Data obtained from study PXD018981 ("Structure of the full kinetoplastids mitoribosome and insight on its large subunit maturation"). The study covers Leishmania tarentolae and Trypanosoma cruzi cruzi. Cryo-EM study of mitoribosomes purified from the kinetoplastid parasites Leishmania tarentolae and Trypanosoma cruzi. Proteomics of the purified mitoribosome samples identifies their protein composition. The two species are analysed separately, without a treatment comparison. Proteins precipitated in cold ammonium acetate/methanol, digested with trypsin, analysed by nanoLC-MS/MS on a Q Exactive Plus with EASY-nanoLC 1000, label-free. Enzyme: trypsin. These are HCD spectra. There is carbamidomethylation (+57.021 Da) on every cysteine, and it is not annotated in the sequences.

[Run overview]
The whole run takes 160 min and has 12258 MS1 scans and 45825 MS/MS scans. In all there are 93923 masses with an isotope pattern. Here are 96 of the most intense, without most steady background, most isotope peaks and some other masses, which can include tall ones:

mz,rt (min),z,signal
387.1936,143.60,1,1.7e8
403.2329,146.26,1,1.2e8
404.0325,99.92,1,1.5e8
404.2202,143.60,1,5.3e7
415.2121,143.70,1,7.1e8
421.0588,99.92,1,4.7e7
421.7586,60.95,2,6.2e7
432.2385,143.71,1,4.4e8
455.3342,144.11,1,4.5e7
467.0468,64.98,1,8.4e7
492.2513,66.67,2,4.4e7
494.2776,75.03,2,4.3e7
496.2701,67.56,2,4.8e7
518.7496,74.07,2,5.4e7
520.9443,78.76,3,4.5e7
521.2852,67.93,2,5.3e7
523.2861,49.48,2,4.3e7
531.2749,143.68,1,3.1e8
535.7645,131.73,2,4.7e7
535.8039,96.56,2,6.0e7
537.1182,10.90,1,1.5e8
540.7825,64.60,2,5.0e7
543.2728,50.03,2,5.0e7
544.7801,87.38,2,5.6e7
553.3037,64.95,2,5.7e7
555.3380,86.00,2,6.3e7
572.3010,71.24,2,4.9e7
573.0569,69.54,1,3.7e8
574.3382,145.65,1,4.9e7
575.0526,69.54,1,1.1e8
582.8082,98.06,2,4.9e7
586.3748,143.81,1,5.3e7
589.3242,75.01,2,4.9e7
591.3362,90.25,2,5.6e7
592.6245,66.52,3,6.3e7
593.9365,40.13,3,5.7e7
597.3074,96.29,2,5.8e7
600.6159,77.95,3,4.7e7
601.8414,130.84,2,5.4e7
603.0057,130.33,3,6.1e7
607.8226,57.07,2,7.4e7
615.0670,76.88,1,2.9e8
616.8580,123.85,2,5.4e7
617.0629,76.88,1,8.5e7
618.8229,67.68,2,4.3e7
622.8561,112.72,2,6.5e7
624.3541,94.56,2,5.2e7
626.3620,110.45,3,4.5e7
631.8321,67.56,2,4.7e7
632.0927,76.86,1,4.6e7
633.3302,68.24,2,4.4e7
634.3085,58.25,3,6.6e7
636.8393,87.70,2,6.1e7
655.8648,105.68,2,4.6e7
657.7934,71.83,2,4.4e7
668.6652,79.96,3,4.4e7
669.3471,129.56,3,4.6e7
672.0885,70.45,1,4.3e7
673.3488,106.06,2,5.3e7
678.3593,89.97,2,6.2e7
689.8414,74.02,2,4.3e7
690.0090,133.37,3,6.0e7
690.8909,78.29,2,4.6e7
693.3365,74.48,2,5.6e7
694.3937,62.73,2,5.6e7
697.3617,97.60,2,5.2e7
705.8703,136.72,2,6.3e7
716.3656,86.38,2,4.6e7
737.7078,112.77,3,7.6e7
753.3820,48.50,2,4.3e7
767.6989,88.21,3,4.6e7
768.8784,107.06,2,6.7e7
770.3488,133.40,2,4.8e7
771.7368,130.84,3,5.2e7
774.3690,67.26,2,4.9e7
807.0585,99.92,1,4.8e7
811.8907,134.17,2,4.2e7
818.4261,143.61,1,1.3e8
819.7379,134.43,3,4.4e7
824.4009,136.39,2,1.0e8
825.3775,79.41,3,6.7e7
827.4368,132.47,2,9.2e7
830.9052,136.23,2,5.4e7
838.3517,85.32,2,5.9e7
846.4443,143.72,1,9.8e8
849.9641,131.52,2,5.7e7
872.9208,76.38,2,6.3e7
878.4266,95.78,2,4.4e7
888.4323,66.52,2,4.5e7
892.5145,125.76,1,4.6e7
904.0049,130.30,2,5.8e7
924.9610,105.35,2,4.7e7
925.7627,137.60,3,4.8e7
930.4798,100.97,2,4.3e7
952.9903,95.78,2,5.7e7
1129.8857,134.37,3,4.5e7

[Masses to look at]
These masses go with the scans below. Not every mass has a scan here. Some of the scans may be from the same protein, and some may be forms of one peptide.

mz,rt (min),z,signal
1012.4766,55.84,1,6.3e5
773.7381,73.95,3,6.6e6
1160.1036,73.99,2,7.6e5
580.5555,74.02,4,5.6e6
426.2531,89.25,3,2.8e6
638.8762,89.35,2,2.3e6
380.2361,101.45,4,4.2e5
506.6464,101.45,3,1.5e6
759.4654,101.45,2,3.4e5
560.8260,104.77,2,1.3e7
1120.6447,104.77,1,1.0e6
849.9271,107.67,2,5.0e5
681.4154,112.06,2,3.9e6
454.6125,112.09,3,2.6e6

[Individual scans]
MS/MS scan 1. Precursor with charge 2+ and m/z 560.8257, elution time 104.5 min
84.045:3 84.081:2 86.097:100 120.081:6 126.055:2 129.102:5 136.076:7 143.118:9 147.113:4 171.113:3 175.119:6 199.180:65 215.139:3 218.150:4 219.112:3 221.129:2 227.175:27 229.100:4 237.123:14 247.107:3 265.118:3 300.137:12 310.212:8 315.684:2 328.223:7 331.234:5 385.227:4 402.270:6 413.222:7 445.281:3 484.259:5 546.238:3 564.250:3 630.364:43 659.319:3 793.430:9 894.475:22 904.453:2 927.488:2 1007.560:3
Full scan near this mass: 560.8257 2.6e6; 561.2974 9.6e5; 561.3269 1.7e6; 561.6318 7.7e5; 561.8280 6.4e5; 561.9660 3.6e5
ID: LLTYPMALAK (prob. 99%)
Source protein: Uncharacterized protein (LtaPh_1503300, A0A640KHI2)
Explained peaks:
| m/z | ion |
|---|---|
| 84.081 | immonium K-NH3 |
| 86.097 | immonium L/I |
| 129.102 | y1-H2O+ |
| 136.076 | immonium Y |
| 147.113 | y1+ |
| 199.180 | a2+ |
| 215.139 | internal LT |
| 218.150 | y2+ |
| 227.175 | b2+ |
| 229.100 | internal PM |
| 237.123 | internal TY-CO |
| 247.107 | internal TY-H2O |
| 265.118 | internal TY |
| 300.137 | internal PMA |
| 310.212 | b3-H2O+ |
| 315.684 | y6++ |
| 328.223 | b3+ |
| 331.234 | y3+ |
| 402.270 | y4+ |
| 413.222 | internal PMAL |
| 484.259 | internal PMALA |
| 630.364 | y6+ |
| 793.430 | y7+ |
| 894.475 | y8+ |
| 1007.560 | y9+ |

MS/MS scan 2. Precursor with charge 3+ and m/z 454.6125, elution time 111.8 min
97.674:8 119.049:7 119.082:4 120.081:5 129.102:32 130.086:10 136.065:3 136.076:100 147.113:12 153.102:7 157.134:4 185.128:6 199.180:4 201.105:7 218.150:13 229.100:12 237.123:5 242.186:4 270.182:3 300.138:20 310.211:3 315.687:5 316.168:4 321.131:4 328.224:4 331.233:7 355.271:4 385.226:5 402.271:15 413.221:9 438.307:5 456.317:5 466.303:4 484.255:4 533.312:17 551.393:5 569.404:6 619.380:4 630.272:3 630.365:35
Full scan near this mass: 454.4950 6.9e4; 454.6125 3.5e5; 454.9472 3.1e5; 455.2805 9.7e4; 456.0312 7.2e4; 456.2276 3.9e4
Against scan 1, this peptide measures about 241.18 Da heavier. The peaks in common include scan 1's y1+, y2+, y3+, y4+, y6+ and y6++. Shifted by that mass: scan 1's b3+ to 569.404 (b5+ here).
ID: LKLLTYPMALAK (prob. 98%)
Source protein: Uncharacterized protein (LtaPh_1503300, A0A640KHI2)
Explained peaks:
| m/z | ion |
|---|---|
| 129.102 | y1-H2O+ |
| 130.086 | y1-NH3+ |
| 136.076 | immonium Y |
| 147.113 | y1+ |
| 157.134 | internal AL-CO |
| 185.128 | internal AL |
| 201.105 | internal PM-CO |
| 218.150 | y2+ |
| 229.100 | internal PM |
| 242.186 | b2+ |
| 300.138 | internal PMA |
| 310.211 | internal LLT-H2O |
| 315.687 | y6++ |
| 316.168 | internal MAL |
| 328.224 | internal LLT |
| 331.233 | y3+ |
| 355.271 | b3+ |
| 402.271 | y4+ |
| 413.221 | internal PMAL |
| 456.317 | internal KLLT |
| 533.312 | y5+ |
| 551.393 | b5-H2O+ |
| 569.404 | b5+ |
| 630.365 | y6+ |

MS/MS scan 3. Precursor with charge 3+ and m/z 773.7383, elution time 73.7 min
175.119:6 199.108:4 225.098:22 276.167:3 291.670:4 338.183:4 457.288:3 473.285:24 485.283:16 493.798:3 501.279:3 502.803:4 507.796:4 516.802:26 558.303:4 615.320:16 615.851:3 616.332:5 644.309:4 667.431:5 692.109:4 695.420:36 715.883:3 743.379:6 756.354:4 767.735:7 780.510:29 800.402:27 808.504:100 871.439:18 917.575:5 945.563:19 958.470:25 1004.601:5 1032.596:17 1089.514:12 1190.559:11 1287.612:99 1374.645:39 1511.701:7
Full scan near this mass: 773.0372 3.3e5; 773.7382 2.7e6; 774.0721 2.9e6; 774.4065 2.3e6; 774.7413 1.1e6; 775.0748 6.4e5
ID: RGATVPLIHSPTMSAGQGGGPATR (prob. 99%)
Source protein: Uncharacterized protein (LtaPh_1503300, A0A640KHI2)
Explained peaks:
| m/z | ion |
|---|---|
| 175.119 | y1+ |
| 199.108 | internal PT |
| 225.098 | internal HS |
| 276.167 | y2+ |
| 291.670 | b6++ |
| 338.183 | internal IHS |
| 457.288 | a5+ |
| 473.285 | b9++ |
| 485.283 | b5+ |
| 501.279 | y5+ |
| 507.796 | b10-H2O++ |
| 516.802 | b10++ |
| 558.303 | y6+ |
| 615.320 | y7+ |
| 615.851 | b12++ |
| 644.309 | y14++ |
| 695.420 | b7+ |
| 715.883 | b14-H2O++ |
| 743.379 | y8+ |
| 756.354 | y16++ |
| 767.735 | p-H2O+++ |
| 780.510 | a8+ |
| 800.402 | y9+ |
| 808.504 | b8+ |
| 871.439 | y10+ |
| 945.563 | b9+ |
| 958.470 | y11+ |
| 1004.601 | a10+ |
| 1032.596 | b10+ |
| 1089.514 | y12+ |
| 1190.559 | y13+ |
| 1287.612 | y14+ |
| 1374.645 | y15+ |
| 1511.701 | y16+ |

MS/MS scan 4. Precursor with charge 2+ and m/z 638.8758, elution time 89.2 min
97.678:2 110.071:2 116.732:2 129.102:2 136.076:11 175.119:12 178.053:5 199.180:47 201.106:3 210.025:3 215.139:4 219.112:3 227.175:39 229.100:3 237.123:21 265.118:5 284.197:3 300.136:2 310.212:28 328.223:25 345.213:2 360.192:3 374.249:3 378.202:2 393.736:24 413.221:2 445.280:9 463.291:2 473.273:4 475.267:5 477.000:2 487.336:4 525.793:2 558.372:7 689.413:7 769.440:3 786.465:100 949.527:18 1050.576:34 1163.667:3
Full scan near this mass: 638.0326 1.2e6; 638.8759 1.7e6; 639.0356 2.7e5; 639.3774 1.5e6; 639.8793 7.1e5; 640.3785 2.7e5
Compared with scan 1, the neutral mass is about 156.10 Da heavier. Recurring here: scan 1's b2+ and b3+. Shifted by that mass, divided by the ion's charge: that scan's y2+ to 374.249 (y3+ here), y3+ to 487.336 (y4+ here), y4+ to 558.372 (y5+ here), y6+ to 786.465 (y7+ here), y6++ to 393.736 (y7++ here).
ID: LLTYPMALAKR (prob. 99%)
Source protein: Uncharacterized protein (LtaPh_1503300, A0A640KHI2)
Explained peaks:
| m/z | ion |
|---|---|
| 136.076 | immonium Y |
| 175.119 | y1+ |
| 199.180 | a2+ |
| 201.106 | internal PM-CO |
| 215.139 | internal LT |
| 227.175 | b2+ |
| 229.100 | internal PM |
| 237.123 | internal TY-CO |
| 265.118 | internal TY |
| 300.136 | internal PMA |
| 310.212 | b3-H2O+ |
| 328.223 | b3+ |
| 345.213 | y6++ |
| 360.192 | internal LTY-H2O |
| 374.249 | y3+ |
| 378.202 | internal LTY |
| 393.736 | y7++ |
| 413.221 | internal PMAL |
| 473.273 | b4-H2O+ |
| 475.267 | y8++ |
| 487.336 | y4+ |
| 525.793 | y9++ |
| 558.372 | y5+ |
| 689.413 | y6+ |
| 769.440 | y7-NH3+ |
| 786.465 | y7+ |
| 949.527 | y8+ |
| 1050.576 | y9+ |
| 1163.667 | y10+ |

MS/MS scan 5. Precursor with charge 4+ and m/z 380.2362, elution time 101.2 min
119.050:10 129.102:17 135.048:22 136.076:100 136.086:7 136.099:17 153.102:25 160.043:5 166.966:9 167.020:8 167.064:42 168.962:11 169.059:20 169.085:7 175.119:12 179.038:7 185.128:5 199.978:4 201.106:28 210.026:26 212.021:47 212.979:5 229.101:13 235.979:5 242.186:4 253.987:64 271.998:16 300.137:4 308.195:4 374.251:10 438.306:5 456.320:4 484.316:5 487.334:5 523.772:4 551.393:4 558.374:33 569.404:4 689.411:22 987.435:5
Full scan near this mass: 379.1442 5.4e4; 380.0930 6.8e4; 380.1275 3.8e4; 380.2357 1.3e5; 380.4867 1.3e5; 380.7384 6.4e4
Against scan 2, this peptide measures about 156.10 Da heavier. The peaks in common include that scan's b2+ and b5+. Shifted by that mass: scan 2's y2+ to 374.251 (y3+ here), y3+ to 487.334 (y4+ here), y4+ to 558.374 (y5+ here), y5+ to 689.411 (y6+ here).
ID: LKLLTYPMALAKR (prob. 98%)
Source protein: Uncharacterized protein (LtaPh_1503300, A0A640KHI2)
Explained peaks:
| m/z | ion |
|---|---|
| 136.076 | immonium Y |
| 175.119 | y1+ |
| 242.186 | b2+ |
| 300.137 | internal PMA |
| 374.251 | y3+ |
| 456.320 | internal KLLT |
| 487.334 | y4+ |
| 551.393 | b5-H2O+ |
| 558.374 | y5+ |
| 569.404 | b5+ |
| 689.411 | y6+ |

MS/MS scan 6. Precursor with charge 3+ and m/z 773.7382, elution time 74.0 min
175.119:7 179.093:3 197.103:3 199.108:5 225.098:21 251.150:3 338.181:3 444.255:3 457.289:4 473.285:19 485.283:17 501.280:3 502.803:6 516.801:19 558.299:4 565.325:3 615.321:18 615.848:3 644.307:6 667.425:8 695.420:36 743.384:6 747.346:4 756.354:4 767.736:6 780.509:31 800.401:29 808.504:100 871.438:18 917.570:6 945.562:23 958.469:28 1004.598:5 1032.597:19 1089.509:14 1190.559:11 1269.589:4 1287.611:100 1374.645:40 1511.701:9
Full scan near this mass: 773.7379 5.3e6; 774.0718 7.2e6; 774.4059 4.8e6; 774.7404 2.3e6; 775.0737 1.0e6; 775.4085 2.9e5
The same precursor as scan 3 and at about the same time. Recurring here: that scan's y11+, y12+, y13+, y14+, y14++, y15+, y16+ and y16++.
ID: RGATVPLIHSPTMSAGQGGGPATR (prob. 99%)
Source protein: Uncharacterized protein (LtaPh_1503300, A0A640KHI2)
Explained peaks:
| m/z | ion |
|---|---|
| 175.119 | y1+ |
| 197.103 | b2-NH3+ |
| 199.108 | internal PT |
| 225.098 | internal HS |
| 251.150 | internal IH |
| 338.181 | internal IHS |
| 444.255 | y4+ |
| 457.289 | a5+ |
| 473.285 | b9++ |
| 485.283 | b5+ |
| 501.280 | y5+ |
| 516.801 | b10++ |
| 558.299 | y6+ |
| 565.325 | b11++ |
| 615.321 | y7+ |
| 615.848 | b12++ |
| 644.307 | y14++ |
| 667.425 | a7+ |
| 695.420 | b7+ |
| 743.384 | y8+ |
| 747.346 | y16-H2O++ |
| 756.354 | y16++ |
| 767.736 | p-H2O+++ |
| 780.509 | a8+ |
| 800.401 | y9+ |
| 808.504 | b8+ |
| 871.438 | y10+ |
| 917.570 | a9+ |
| 945.562 | b9+ |
| 958.469 | y11+ |
| 1004.598 | a10+ |
| 1032.597 | b10+ |
| 1089.509 | y12+ |
| 1190.559 | y13+ |
| 1269.589 | y14-H2O+ |
| 1287.611 | y14+ |
| 1374.645 | y15+ |
| 1511.701 | y16+ |

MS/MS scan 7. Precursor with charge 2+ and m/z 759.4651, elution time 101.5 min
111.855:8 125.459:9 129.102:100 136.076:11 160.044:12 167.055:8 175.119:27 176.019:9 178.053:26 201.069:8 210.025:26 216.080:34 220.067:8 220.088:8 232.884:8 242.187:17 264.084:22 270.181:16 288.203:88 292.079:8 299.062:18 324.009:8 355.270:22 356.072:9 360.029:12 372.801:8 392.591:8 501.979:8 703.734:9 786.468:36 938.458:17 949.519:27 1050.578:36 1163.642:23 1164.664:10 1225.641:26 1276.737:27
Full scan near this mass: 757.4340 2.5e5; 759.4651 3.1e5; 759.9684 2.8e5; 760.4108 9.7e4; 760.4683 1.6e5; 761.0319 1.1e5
Compared with scan 2, the neutral mass is about 156.10 Da heavier. The peaks in common include scan 2's b2+ and b3+. Shifted by that mass: that scan's y6+ to 786.468 (y7+ here).
ID: LKLLTYPMALAKR (prob. 99%)
Source protein: Uncharacterized protein (LtaPh_1503300, A0A640KHI2)
Explained peaks:
| m/z | ion |
|---|---|
| 136.076 | immonium Y |
| 175.119 | y1+ |
| 242.187 | b2+ |
| 355.270 | b3+ |
| 786.468 | y7+ |
| 949.519 | y8+ |
| 1050.578 | y9+ |
| 1163.642 | y10+ |
| 1276.737 | y11+ |

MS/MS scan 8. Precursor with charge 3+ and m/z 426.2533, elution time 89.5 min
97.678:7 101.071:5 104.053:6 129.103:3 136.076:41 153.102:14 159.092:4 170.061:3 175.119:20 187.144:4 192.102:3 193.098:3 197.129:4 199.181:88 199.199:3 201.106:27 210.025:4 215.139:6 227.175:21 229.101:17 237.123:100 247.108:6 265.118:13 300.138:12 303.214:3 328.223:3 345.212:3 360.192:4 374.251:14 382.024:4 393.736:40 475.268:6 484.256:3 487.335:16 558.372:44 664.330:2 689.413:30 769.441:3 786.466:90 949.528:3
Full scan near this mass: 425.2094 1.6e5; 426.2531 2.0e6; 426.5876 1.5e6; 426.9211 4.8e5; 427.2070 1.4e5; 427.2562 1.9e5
Same neutral mass as scan 4, at another charge and at about the same time. Shared peaks include scan 4's y4+, y5+, y6+, y6++, y7+, y7++, y8+ and y8++.
ID: LLTYPMALAKR (prob. 99%)
Source protein: Uncharacterized protein (LtaPh_1503300, A0A640KHI2)
Explained peaks:
| m/z | ion |
|---|---|
| 104.053 | immonium M |
| 136.076 | immonium Y |
| 175.119 | y1+ |
| 187.144 | internal LT-CO |
| 197.129 | internal LT-H2O |
| 199.181 | a2+ |
| 201.106 | internal PM-CO |
| 215.139 | internal LT |
| 227.175 | b2+ |
| 229.101 | internal PM |
| 237.123 | internal TY-CO |
| 247.108 | internal TY-H2O |
| 265.118 | internal TY |
| 300.138 | internal PMA |
| 303.214 | y2+ |
| 328.223 | b3+ |
| 345.212 | y6++ |
| 374.251 | y3+ |
| 393.736 | y7++ |
| 475.268 | y8++ |
| 484.256 | internal PMALA |
| 487.335 | y4+ |
| 558.372 | y5+ |
| 689.413 | y6+ |
| 769.441 | y7-NH3+ |
| 786.466 | y7+ |
| 949.528 | y8+ |

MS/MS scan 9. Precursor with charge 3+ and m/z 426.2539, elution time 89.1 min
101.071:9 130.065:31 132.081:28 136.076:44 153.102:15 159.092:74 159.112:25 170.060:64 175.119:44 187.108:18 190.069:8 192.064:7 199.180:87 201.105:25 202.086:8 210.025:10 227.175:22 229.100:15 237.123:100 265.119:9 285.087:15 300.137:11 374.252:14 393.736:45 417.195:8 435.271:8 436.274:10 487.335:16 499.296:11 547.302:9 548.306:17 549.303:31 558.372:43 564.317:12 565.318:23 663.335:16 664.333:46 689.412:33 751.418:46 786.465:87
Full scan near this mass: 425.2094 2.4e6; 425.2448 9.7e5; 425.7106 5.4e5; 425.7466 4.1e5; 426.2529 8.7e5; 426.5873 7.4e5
The same precursor as scan 8 and at about the same time. Recurring here: that scan's b2+, y1+, y3+, y4+, y5+, y6+, y7+ and y7++.
ID: LLTYPMALAKR (prob. 99%)
Source protein: Uncharacterized protein (LtaPh_1503300, A0A640KHI2)
Explained peaks:
| m/z | ion |
|---|---|
| 136.076 | immonium Y |
| 175.119 | y1+ |
| 199.180 | a2+ |
| 227.175 | b2+ |
| 300.137 | internal PMA |
| 374.252 | y3+ |
| 393.736 | y7++ |
| 487.335 | y4+ |
| 558.372 | y5+ |
| 689.412 | y6+ |
| 786.465 | y7+ |

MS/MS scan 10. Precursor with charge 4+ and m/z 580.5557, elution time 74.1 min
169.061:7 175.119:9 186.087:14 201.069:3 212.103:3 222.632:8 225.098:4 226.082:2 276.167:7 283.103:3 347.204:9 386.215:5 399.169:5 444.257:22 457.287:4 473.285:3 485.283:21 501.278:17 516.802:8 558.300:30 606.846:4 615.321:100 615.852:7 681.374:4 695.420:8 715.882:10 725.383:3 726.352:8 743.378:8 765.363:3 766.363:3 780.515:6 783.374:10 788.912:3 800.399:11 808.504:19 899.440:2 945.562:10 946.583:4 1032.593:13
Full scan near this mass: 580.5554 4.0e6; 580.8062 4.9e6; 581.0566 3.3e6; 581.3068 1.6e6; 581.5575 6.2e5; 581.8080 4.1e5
The same neutral mass as scan 3, in a different charge state and at about the same time. Recurring here: scan 3's b12++, y1+, y2+, y5+, y6+, y7+, y8+ and y9+.
ID: RGATVPLIHSPTMSAGQGGGPATR (prob. 99%)
Source protein: Uncharacterized protein (LtaPh_1503300, A0A640KHI2)
Explained peaks:
| m/z | ion |
|---|---|
| 175.119 | y1+ |
| 186.087 | internal GQ |
| 212.103 | internal GGP |
| 222.632 | y4++ |
| 225.098 | internal HS |
| 276.167 | y2+ |
| 347.204 | y3+ |
| 386.215 | b4+ |
| 444.257 | y4+ |
| 457.287 | a5+ |
| 473.285 | b9++ |
| 485.283 | b5+ |
| 501.278 | y5+ |
| 516.802 | b10++ |
| 558.300 | y6+ |
| 606.846 | b12-H2O++ |
| 615.321 | y7+ |
| 615.852 | b12++ |
| 681.374 | b13++ |
| 695.420 | b7+ |
| 715.882 | b14-H2O++ |
| 726.352 | y8-NH3+ |
| 743.378 | y8+ |
| 780.515 | a8+ |
| 783.374 | y9-NH3+ |
| 788.912 | b16++ |
| 800.399 | y9+ |
| 808.504 | b8+ |
| 945.562 | b9+ |
| 1032.593 | b10+ |

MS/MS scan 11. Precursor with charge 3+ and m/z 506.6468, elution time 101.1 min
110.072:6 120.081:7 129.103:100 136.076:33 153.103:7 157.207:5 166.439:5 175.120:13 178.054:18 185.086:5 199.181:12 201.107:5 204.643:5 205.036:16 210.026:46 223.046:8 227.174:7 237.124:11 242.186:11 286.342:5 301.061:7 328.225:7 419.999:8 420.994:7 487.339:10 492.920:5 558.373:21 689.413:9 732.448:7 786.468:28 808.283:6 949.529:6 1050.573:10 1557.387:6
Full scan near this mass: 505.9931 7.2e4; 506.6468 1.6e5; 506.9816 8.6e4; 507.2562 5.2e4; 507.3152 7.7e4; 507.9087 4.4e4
Same neutral mass as scan 5, in a different charge state and at about the same time. Shared peaks include that scan's b2+, y1+, y4+, y5+ and y6+.
ID: LKLLTYPMALAKR (prob. 99%)
Source protein: Uncharacterized protein (LtaPh_1503300, A0A640KHI2)
Explained peaks:
| m/z | ion |
|---|---|
| 136.076 | immonium Y |
| 175.120 | y1+ |
| 242.186 | b2+ |
| 328.225 | internal LLT |
| 487.339 | y4+ |
| 558.373 | y5+ |
| 689.413 | y6+ |
| 786.468 | y7+ |
| 949.529 | y8+ |
| 1050.573 | y9+ |

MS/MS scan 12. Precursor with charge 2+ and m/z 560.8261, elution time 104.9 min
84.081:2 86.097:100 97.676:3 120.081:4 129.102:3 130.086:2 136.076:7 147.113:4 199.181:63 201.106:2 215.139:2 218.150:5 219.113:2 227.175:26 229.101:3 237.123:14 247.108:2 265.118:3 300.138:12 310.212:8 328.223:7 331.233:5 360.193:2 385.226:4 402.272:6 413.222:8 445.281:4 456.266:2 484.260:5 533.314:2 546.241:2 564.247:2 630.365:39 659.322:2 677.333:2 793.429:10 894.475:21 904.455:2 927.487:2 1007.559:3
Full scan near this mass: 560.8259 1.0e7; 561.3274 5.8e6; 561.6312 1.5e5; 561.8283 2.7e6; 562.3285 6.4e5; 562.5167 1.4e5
The same precursor as scan 1 and at about the same time. The peaks in common include scan 1's y1+, y2+, y3+, y4+, y6+, y7+, y8+ and y9+.
ID: LLTYPMALAK (prob. 99%)
Source protein: Uncharacterized protein (LtaPh_1503300, A0A640KHI2)
Explained peaks:
| m/z | ion |
|---|---|
| 84.081 | immonium K-NH3 |
| 86.097 | immonium L/I |
| 129.102 | y1-H2O+ |
| 130.086 | y1-NH3+ |
| 136.076 | immonium Y |
| 147.113 | y1+ |
| 199.181 | a2+ |
| 201.106 | internal PM-CO |
| 215.139 | internal LT |
| 218.150 | y2+ |
| 227.175 | b2+ |
| 229.101 | internal PM |
| 237.123 | internal TY-CO |
| 247.108 | internal TY-H2O |
| 265.118 | internal TY |
| 300.138 | internal PMA |
| 310.212 | b3-H2O+ |
| 328.223 | b3+ |
| 331.233 | y3+ |
| 402.272 | y4+ |
| 413.222 | internal PMAL |
| 484.260 | internal PMALA |
| 533.314 | y5+ |
| 630.365 | y6+ |
| 793.429 | y7+ |
| 894.475 | y8+ |
| 1007.559 | y9+ |

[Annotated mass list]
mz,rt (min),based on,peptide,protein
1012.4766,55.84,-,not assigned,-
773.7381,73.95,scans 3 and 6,RGATVPLIHSPTMSAGQGGGPATR,Uncharacterized protein (A0A640KHI2)
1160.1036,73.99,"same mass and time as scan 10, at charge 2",RGATVPLIHSPTMSAGQGGGPATR,Uncharacterized protein (A0A640KHI2)
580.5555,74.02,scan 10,RGATVPLIHSPTMSAGQGGGPATR,Uncharacterized protein (A0A640KHI2)
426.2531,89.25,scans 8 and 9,LLTYPMALAKR,Uncharacterized protein (A0A640KHI2)
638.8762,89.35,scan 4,LLTYPMALAKR,Uncharacterized protein (A0A640KHI2)
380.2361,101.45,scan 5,LKLLTYPMALAKR,Uncharacterized protein (A0A640KHI2)
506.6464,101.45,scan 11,LKLLTYPMALAKR,Uncharacterized protein (A0A640KHI2)
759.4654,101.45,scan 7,LKLLTYPMALAKR,Uncharacterized protein (A0A640KHI2)
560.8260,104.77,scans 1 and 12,LLTYPMALAK,Uncharacterized protein (A0A640KHI2)
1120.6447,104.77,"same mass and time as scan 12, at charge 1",LLTYPMALAK,Uncharacterized protein (A0A640KHI2)
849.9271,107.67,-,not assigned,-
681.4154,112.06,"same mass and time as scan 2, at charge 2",LKLLTYPMALAK,Uncharacterized protein (A0A640KHI2)
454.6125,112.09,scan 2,LKLLTYPMALAK,Uncharacterized protein (A0A640KHI2)

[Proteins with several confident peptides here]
- Scans 1, 2, 3, 4, 5, 6, 7, 8, 9, 10, 11 and 12: 5 peptides of Uncharacterized protein (LtaPh_1503300, A0A640KHI2). These scans cover residues 25-60 of its 799 residues.